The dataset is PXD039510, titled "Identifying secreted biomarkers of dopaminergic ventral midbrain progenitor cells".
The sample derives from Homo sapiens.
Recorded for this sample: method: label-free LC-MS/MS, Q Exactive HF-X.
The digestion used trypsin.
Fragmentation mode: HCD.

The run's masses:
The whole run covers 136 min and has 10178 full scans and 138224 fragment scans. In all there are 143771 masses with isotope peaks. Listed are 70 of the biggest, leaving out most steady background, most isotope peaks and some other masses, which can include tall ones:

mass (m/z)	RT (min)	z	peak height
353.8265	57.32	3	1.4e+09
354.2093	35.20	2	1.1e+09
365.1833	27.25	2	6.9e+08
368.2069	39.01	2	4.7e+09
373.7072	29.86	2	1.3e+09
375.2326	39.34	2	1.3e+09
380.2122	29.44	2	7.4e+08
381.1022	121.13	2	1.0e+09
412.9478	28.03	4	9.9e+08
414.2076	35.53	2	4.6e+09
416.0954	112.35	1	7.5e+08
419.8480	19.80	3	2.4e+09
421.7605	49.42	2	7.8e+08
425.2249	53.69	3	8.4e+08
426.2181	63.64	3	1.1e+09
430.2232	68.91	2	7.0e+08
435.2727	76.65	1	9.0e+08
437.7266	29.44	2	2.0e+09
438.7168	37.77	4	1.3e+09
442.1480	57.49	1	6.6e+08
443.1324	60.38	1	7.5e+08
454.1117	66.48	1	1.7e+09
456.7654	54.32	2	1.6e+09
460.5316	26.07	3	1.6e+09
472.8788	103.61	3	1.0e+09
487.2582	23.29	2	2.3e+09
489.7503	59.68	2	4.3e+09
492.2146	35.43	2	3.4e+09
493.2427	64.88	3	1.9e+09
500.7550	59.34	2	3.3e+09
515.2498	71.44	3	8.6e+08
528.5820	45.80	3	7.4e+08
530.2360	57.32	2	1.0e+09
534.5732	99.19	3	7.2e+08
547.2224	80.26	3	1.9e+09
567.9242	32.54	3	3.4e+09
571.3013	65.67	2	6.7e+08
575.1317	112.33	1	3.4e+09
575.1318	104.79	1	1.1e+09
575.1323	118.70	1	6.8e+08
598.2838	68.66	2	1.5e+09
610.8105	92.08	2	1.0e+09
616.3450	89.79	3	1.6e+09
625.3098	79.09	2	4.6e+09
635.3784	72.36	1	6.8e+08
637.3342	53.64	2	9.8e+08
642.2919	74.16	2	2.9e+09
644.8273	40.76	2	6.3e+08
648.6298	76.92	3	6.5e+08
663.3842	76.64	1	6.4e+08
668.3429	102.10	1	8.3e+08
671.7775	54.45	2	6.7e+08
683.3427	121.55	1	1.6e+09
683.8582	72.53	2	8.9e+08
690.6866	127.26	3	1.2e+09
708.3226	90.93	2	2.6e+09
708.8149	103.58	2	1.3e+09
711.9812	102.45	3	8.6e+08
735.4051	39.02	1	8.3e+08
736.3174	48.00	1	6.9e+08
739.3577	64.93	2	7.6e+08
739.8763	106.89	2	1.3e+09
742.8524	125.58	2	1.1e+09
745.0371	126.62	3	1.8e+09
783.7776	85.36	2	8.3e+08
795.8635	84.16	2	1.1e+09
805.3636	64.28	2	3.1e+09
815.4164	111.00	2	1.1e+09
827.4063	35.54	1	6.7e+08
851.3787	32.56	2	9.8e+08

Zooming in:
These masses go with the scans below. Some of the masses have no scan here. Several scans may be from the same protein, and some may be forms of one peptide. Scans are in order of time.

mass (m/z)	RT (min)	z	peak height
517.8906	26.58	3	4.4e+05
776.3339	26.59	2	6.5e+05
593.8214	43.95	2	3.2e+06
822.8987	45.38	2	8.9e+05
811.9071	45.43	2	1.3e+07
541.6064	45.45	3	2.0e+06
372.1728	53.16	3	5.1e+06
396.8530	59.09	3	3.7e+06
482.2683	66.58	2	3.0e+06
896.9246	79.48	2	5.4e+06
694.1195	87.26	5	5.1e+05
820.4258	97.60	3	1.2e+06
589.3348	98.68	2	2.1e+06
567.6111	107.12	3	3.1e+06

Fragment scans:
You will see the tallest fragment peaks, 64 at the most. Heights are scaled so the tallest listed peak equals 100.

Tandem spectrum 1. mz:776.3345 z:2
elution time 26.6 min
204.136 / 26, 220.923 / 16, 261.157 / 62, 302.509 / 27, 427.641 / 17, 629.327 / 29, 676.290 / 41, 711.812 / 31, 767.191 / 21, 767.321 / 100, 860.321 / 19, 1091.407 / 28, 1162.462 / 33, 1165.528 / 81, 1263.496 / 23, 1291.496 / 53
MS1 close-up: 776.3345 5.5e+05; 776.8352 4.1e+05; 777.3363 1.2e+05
Peptide: EAGEGGEAEAPAAEGGK + a sodium ion in place of a proton (+21.982 Da) (site open)
Confidence: 90%
Protein: Myristoylated alanine-rich C-kinase substrate (MARCKS, P29966)
Assignments: 767.321 is precursor-H2O 2+ | 1165.528 is y13 | 261.157 is y3 | 1291.496 is b14 | 676.290 is y15 2+ | 1162.462 is b13 | 711.812 is y16 2+ | 629.327 is y7 | 204.136 is y2

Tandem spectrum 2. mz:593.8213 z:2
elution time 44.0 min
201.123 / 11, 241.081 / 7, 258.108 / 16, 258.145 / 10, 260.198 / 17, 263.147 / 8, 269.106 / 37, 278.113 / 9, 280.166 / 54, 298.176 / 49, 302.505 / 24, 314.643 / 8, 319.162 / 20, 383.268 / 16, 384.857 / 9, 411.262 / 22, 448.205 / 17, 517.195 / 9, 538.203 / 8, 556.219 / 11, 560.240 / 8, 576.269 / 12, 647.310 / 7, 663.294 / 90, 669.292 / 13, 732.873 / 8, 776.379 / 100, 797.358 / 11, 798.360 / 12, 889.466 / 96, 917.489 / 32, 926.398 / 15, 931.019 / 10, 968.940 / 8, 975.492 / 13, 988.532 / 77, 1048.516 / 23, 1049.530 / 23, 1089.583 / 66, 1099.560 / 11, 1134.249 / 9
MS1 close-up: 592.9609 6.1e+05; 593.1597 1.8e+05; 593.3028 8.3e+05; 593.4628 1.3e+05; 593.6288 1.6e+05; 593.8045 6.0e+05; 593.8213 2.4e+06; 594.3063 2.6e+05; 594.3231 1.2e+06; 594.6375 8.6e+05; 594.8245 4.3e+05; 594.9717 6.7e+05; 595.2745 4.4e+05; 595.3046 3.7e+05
Peptide: PTVIISQEGDK
Confidence: 99%
Protein: Fatty acid-binding protein, brain (FABP7, O15540)
Assignments: 776.379 is y7 | 889.466 is y8 | 663.294 is y6 | 988.532 is y9 | 1089.583 is y10 | 280.166 is b3-H2O | 298.176 is b3 | 411.262 is b4 | 319.162 is y3 | 448.205 is y4 | 383.268 is a4 | 258.108 is internal QE | 576.269 is y5 | 201.123 is internal TV

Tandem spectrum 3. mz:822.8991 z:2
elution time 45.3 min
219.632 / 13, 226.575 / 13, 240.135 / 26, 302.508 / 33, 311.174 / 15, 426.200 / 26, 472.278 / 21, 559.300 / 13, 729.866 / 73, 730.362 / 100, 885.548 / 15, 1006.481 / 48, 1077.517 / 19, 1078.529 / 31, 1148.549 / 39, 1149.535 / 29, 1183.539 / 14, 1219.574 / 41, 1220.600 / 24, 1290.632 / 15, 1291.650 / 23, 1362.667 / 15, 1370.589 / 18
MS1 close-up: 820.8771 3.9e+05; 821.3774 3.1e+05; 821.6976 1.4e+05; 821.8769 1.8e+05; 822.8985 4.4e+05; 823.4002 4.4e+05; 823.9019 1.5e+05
Peptide: GEPAAAAAPEAGASPVEK and a sodium ion in place of a proton (+21.982 Da), position not fixed by the fragments
Confidence: 40%
Protein: Myristoylated alanine-rich C-kinase substrate (MARCKS, P29966), if the peptide is right
Assignments: 730.362 is y16 2+ 13C | 729.866 is y16 2+ | 1006.481 is y10 | 1219.574 is y13 | 1148.549 is y12 | 426.200 is b5 | 240.135 is internal PAA | 472.278 is y4 | 1077.517 is y11 | 1290.632 is y14 | 559.300 is y5

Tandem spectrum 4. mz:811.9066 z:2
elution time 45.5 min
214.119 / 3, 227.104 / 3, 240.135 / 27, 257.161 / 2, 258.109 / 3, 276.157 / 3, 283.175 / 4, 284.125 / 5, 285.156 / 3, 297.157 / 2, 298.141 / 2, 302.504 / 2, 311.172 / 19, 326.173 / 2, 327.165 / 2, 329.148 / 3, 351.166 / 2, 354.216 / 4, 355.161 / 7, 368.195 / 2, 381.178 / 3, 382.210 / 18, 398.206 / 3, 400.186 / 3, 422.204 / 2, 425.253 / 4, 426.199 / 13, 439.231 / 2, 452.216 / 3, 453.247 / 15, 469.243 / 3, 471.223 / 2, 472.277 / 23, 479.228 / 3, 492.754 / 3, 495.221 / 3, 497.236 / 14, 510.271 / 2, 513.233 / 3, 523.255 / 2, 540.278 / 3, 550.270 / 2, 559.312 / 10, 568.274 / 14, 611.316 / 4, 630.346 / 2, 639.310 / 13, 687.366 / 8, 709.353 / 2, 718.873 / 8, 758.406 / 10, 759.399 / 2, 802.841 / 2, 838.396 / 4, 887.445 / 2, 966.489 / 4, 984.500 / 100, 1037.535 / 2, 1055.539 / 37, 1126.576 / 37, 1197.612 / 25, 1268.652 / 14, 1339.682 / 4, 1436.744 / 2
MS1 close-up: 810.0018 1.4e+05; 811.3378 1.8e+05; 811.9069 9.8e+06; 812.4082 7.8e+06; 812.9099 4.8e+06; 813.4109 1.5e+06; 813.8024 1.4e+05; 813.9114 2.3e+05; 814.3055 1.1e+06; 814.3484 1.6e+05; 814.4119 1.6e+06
Peptide: GEPAAAAAPEAGASPVEK
Confidence: 99%
Protein: Myristoylated alanine-rich C-kinase substrate (MARCKS, P29966)
Assignments: 984.500 is y10 | 1126.576 is y12 | 1055.539 is y11 | 240.135 is internal PAA | 1197.612 is y13 | 472.277 is y4 | 311.172 is internal PAAA | 382.210 is internal PAAAA | 453.247 is internal PAAAAA | 568.274 is b7 | 497.236 is b6 | 1268.652 is y14 | 426.199 is b5 | 639.310 is b8 | 559.312 is y5 | 758.406 is y8 | 687.366 is y7 | 718.873 is y16 2+ | 355.161 is b4 | 284.125 is b3 | 611.316 is a8 | 966.489 is y10-H2O | 1339.682 is y15 | 285.156 is internal AAAA | 513.233 is internal PEAGAS | 540.278 is a7 | 214.119 is internal AAA | 276.157 is y2 | 329.148 is internal EAGA | 398.206 is a5 | 258.109 is internal EAG | 492.754 is y10 2+ | 227.104 is internal EP | 479.228 is b6-H2O | 469.243 is a6 | 1436.744 is y16 | 887.445 is y9 | 327.165 is a4 | 1037.535 is y11-H2O | 630.346 is y6 | 326.173 is internal PVE | 298.141 is internal EPA

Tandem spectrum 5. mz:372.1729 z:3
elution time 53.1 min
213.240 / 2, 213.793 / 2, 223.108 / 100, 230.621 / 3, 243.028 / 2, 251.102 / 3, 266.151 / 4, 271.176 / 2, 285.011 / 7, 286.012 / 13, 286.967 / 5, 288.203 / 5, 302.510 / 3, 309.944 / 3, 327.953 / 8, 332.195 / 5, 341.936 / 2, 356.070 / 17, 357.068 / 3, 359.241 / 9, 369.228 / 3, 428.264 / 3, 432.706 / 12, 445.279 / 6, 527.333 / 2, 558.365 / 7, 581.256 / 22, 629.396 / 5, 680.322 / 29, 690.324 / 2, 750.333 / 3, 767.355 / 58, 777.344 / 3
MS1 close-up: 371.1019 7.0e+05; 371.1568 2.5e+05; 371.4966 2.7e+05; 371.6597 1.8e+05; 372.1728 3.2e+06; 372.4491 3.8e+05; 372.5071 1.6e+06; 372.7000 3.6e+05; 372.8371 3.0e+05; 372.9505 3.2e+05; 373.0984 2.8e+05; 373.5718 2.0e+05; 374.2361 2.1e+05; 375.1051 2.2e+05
Peptide: SYPSVC[+119.0041]ALR
Confidence: 90%
Protein: Insulin-like growth factor-binding protein-like 1 (IGFBPL1, Q8WX77)
Assignments: 223.108 is a2 | 767.355 is y6 | 680.322 is y5 | 581.256 is y4 | 432.706 is y7 2+ | 359.241 is y3 | 288.203 is y2 | 750.333 is y6-NH3 | 251.102 is b2 | 271.176 is y2-NH3

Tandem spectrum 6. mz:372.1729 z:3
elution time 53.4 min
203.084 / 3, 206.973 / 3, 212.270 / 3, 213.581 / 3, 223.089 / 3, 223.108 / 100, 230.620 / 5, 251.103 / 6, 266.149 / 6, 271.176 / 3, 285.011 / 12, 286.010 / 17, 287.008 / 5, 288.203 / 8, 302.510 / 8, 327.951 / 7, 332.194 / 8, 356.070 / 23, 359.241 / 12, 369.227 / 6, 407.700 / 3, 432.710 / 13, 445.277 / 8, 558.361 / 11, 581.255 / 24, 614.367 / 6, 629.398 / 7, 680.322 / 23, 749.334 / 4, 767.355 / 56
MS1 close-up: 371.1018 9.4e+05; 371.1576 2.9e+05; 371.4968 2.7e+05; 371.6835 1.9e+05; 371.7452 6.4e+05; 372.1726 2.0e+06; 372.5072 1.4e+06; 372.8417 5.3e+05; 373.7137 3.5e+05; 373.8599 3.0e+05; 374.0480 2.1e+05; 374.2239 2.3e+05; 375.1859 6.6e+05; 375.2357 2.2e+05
The same precursor as scan 5 and at about the same time. Shared peaks include scan 5's b2, y2, y3, y4, y5, y6 and y7 2+.
Peptide: SYPSVC[+119.0041]ALR
Confidence: 90%
Protein: Insulin-like growth factor-binding protein-like 1 (IGFBPL1, Q8WX77)
Assignments: 223.108 is a2 | 767.355 is y6 | 581.255 is y4 | 680.322 is y5 | 432.710 is y7 2+ | 359.241 is y3 | 288.203 is y2 | 251.103 is b2 | 271.176 is y2-NH3

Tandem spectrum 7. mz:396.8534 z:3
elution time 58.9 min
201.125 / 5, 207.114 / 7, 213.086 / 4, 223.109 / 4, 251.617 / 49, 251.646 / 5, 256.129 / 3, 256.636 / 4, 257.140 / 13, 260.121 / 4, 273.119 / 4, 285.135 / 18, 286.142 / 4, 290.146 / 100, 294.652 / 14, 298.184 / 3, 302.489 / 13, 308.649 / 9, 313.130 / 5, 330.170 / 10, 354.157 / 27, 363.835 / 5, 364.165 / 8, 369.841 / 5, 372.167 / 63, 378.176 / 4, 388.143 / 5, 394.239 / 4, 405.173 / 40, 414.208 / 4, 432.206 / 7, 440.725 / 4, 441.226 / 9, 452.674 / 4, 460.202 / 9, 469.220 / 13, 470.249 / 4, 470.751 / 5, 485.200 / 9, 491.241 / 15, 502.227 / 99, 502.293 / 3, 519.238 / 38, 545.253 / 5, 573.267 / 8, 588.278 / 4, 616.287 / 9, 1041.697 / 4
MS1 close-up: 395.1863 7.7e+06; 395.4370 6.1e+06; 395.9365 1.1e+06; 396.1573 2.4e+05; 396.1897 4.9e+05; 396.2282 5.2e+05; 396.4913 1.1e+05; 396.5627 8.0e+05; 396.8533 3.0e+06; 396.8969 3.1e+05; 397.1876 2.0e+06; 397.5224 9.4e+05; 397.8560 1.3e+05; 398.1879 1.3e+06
Peptide: SFHFPAPDDR
Confidence: 99%
Protein: Insulin-like growth factor-binding protein-like 1 (IGFBPL1, Q8WX77)
Assignments: 290.146 is y2 | 502.227 is y4 | 372.167 is b3 | 251.617 is y4 2+ | 405.173 is y3 | 519.238 is b4 | 354.157 is b3-H2O | 285.135 is internal FH | 491.241 is a4 | 257.140 is internal FH-CO | 308.649 is b5 2+ | 616.287 is b5 | 485.200 is y4-NH3 | 573.267 is y5 | 432.206 is internal FHF | 207.114 is a2 | 388.143 is y3-NH3 | 260.121 is b4 2+ | 273.119 is y2-NH3 | 213.086 is internal PD

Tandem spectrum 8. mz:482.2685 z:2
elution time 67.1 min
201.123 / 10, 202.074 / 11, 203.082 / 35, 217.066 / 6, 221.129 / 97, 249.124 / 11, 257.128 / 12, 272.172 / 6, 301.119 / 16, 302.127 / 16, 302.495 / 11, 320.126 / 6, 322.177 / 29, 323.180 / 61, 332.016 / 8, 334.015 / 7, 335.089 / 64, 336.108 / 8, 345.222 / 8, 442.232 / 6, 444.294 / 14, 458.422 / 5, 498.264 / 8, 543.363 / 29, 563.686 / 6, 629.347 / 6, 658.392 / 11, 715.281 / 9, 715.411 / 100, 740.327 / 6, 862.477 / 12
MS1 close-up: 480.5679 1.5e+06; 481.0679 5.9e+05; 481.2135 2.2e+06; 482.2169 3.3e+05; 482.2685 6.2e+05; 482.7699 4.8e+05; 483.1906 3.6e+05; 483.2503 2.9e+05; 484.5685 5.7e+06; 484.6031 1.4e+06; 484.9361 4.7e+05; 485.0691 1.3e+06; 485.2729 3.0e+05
Peptide: TFGDVVAVR
Confidence: 99%
Protein: Fatty acid-binding protein, brain (FABP7, O15540)
Assignments: 715.411 is y7 | 221.129 is a2 | 543.363 is y5 | 444.294 is y4 | 862.477 is y8 | 658.392 is y6 | 249.124 is b2 | 345.222 is y3 | 320.126 is internal FGD

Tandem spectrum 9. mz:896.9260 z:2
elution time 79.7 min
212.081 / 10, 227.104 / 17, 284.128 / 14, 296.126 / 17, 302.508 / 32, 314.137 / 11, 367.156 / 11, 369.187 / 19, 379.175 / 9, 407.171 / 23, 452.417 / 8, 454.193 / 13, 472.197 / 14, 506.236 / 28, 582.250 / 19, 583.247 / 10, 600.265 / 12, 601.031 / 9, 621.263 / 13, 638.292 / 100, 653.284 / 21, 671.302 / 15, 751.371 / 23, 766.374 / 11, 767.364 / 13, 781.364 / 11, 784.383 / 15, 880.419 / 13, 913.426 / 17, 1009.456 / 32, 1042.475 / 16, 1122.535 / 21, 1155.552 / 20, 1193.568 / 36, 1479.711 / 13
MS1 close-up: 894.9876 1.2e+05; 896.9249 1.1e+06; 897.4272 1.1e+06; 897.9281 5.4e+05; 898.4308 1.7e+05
Peptide: SPEGTQALEELPGDHVN
Confidence: 99%
Protein: Insulin-like growth factor-binding protein-like 1 (IGFBPL1, Q8WX77)
Assignments: 638.292 is y6 | 1193.568 is y11 | 1009.456 is y9 | 506.236 is internal PGDHV | 751.371 is y7 | 407.171 is internal PGDH | 653.284 is b7-H2O | 1122.535 is y10 | 1155.552 is b11 | 369.187 is y3 | 582.250 is b6-H2O | 227.104 is internal PE | 913.426 is b9 | 296.126 is b3-H2O | 1042.475 is b10 | 784.383 is b8 | 671.302 is b7 | 472.197 is b5 | 1479.711 is y14 | 621.263 is y6-NH3 | 767.364 is b8-NH3 | 880.419 is y8 | 454.193 is b5-H2O | 600.265 is b6 | 766.374 is b8-H2O | 781.364 is b15 2+ | 314.137 is b3 | 583.247 is b6-NH3

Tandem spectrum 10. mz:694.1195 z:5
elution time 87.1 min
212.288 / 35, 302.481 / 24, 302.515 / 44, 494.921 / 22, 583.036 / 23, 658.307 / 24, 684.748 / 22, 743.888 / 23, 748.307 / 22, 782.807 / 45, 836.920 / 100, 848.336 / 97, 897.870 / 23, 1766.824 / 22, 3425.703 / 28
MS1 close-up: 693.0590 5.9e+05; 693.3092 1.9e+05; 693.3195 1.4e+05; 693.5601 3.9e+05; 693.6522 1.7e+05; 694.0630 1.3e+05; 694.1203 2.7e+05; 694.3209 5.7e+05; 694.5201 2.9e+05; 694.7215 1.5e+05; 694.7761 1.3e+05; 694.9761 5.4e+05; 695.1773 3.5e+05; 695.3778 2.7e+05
Peptide: KEDEGVYQC[+119.0041]HAANMVGEAESHSTVTVLDLSK
Confidence: 35%
Protein: Insulin-like growth factor-binding protein-like 1 (IGFBPL1, Q8WX77), if the peptide is right
Assignments: 836.920 is y16 2+ | 848.336 is b14 2+ | 782.807 is b13 2+ | 658.307 is b6 | 743.888 is y14 2+ | 897.870 is b15 2+

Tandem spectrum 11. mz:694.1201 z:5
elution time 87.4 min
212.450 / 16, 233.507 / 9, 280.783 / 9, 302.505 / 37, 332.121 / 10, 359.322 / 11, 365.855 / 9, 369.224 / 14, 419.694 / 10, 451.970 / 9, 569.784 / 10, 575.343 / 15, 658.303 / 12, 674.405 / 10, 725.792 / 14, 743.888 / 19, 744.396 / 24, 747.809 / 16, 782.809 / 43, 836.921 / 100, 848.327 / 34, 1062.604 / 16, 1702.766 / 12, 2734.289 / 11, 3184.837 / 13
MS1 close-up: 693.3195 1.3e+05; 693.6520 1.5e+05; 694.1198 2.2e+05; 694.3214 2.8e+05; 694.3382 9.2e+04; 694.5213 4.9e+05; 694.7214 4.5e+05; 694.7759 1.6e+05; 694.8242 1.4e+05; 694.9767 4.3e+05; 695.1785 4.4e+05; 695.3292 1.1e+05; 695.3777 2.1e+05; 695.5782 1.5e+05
Peptide: KEDEGVYQC[+119.0041]HAANMVGEAESHSTVTVLDLSK
Confidence: 35%
Protein: Insulin-like growth factor-binding protein-like 1 (IGFBPL1, Q8WX77), if the peptide is right
Assignments: 836.921 is y16 2+ | 782.809 is b13 2+ | 848.327 is b14 2+ | 744.396 is y14 2+ 13C | 743.888 is y14 2+ | 1062.604 is y10 | 575.343 is y5 | 725.792 is b12 2+ | 658.303 is b6 | 674.405 is y6

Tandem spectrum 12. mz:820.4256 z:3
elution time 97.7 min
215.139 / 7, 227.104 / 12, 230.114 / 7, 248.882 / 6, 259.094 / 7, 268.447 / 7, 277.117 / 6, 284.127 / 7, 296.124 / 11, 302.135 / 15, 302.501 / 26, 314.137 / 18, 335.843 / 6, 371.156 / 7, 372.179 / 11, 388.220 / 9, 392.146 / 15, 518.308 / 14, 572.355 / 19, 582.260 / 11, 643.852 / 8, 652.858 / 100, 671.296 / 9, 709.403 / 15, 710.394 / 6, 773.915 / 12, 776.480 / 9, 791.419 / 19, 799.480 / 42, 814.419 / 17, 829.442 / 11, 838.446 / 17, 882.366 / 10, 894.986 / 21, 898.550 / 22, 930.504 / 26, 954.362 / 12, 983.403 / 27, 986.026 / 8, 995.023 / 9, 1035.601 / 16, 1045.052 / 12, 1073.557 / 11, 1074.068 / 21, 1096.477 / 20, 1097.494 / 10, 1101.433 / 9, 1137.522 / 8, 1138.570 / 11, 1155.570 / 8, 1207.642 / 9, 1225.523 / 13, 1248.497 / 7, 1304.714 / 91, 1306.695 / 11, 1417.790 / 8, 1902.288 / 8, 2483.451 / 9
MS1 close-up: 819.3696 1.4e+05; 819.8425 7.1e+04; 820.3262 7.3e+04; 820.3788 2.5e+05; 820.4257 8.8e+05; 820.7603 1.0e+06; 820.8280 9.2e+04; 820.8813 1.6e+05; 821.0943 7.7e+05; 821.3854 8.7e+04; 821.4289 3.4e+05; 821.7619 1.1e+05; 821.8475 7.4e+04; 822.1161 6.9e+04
Relative to scan 9, the neutral mass is about 666.42 Da heavier. The peaks in common include that scan's b3, b7 and b11. Shifted by that mass: that scan's y3 to 1035.601 (y9 here), y6 to 1304.714 (y12 here), y7 to 1417.790 (y13 here).
Peptide: SPEGTQALEELPGDHVNIAVQVR
Confidence: 99%
Protein: Insulin-like growth factor-binding protein-like 1 (IGFBPL1, Q8WX77)
Assignments: 652.858 is y12 2+ | 1304.714 is y12 | 799.480 is y7 | 930.504 is y17 2+ | 898.550 is y8 | 894.986 is y16 2+ | 1074.068 is y20 2+ 13C | 572.355 is y5 | 314.137 is b3 | 838.446 is y15 2+ | 814.419 is precursor-H2O 3+ | 1035.601 is y9 | 709.403 is y13 2+ | 518.308 is y9 2+ | 773.915 is y14 2+ | 227.104 is internal PE | 1045.052 is y19 2+ | 1073.557 is y20 2+ | 582.260 is b6-H2O | 372.179 is internal LEE | 296.124 is b3-H2O | 829.442 is y15-H2O 2+ | 1207.642 is y11 | 671.296 is b7 | 986.026 is y18-NH3 2+ | 1155.570 is b11 | 1417.790 is y13 | 643.852 is y12-H2O 2+ | 1137.522 is b11-H2O | 284.127 is internal PEG | 230.114 is internal TQ | 259.094 is internal EE | 371.156 is b4

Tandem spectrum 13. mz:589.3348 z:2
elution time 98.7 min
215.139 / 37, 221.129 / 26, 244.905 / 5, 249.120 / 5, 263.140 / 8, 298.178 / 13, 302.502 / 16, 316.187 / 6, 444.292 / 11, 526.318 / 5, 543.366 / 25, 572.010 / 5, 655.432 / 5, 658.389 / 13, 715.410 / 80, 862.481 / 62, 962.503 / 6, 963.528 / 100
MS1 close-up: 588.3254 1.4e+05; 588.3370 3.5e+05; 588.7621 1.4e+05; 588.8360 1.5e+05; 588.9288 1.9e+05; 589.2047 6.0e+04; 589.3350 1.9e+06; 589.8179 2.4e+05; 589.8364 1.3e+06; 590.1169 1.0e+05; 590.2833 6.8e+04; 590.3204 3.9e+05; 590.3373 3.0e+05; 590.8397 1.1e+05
Compared with scan 8, the neutral mass is about 214.13 Da heavier. Shared peaks include that scan's y4, y5, y6, y7 and y8.
Peptide: TLTFGDVVAVR
Confidence: 99%
Protein: Fatty acid-binding protein, brain (FABP7, O15540)
Assignments: 963.528 is y9 | 715.410 is y7 | 862.481 is y8 | 215.139 is b2 | 543.366 is y5 | 298.178 is b3-H2O | 658.389 is y6 | 444.292 is y4 | 316.187 is b3

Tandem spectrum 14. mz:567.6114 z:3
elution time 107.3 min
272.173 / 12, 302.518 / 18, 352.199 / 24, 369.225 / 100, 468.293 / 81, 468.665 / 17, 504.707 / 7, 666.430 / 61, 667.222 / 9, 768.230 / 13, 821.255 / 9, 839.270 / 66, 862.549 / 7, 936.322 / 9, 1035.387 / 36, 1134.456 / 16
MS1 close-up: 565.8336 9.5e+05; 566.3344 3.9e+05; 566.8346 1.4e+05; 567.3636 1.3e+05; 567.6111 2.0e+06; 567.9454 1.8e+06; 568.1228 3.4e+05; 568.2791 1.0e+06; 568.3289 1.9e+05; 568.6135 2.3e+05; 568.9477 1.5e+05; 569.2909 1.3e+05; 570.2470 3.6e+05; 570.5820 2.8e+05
Peptide: DGPC[+119.0041]EFAPVVVVPPR
Confidence: 80%
Protein: Insulin-like growth factor-binding protein-like 1 (IGFBPL1, Q8WX77), if the peptide is right
Assignments: 369.225 is y3 | 468.293 is y4 | 839.270 is b7 | 666.430 is y6 | 1035.387 is b9 | 352.199 is y3-NH3 | 1134.456 is b10 | 768.230 is b6 | 272.173 is y2 | 821.255 is b7-H2O | 667.222 is internal PC[+119.0041]EFA | 936.322 is b8 | 862.549 is y8

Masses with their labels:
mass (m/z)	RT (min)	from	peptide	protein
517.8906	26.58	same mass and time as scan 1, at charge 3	EAGEGGEAEAPAAEGGK and a sodium ion in place of a proton (+21.982 Da), position not fixed by the fragments	MARCKS
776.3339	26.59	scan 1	EAGEGGEAEAPAAEGGK plus a sodium ion in place of a proton (+21.982 Da), site not determined	MARCKS
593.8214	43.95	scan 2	PTVIISQEGDK	FABP7
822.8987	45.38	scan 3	GEPAAAAAPEAGASPVEK and a sodium ion in place of a proton (+21.982 Da), position not fixed by the fragments (only a guess)	MARCKS, if the peptide is right
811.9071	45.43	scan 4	GEPAAAAAPEAGASPVEK	MARCKS
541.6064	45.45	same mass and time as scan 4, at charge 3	GEPAAAAAPEAGASPVEK	MARCKS
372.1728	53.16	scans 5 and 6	SYPSVC[+119.0041]ALR	IGFBPL1
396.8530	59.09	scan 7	SFHFPAPDDR	IGFBPL1
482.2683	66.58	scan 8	TFGDVVAVR	FABP7
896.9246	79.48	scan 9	SPEGTQALEELPGDHVN	IGFBPL1
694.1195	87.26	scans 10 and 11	KEDEGVYQC[+119.0041]HAANMVGEAESHSTVTVLDLSK (only a guess)	IGFBPL1, if the peptide is right
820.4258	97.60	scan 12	SPEGTQALEELPGDHVNIAVQVR	IGFBPL1
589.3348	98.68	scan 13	TLTFGDVVAVR	FABP7
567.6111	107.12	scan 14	DGPC[+119.0041]EFAPVVVVPPR (uncertain)	IGFBPL1, if the peptide is right

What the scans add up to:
- Scans 1 and 4: 2 peptides of Myristoylated alanine-rich C-kinase substrate (MARCKS, P29966). These scans cover residues 88-105 and 177-193 of its 332 residues. Scan 3 may belong here too.
- Scans 2, 8 and 13: 3 peptides of Fatty acid-binding protein, brain (FABP7, O15540). These scans cover residues 39-49 and 117-127 of its 132 residues.
- Scans 5, 6, 7, 9 and 12: 4 peptides of Insulin-like growth factor-binding protein-like 1 (IGFBPL1, Q8WX77). These scans cover residues 121-129, 194-216 and 268-277 of its 278 residues. Scans 10, 11 and 14 may belong here too.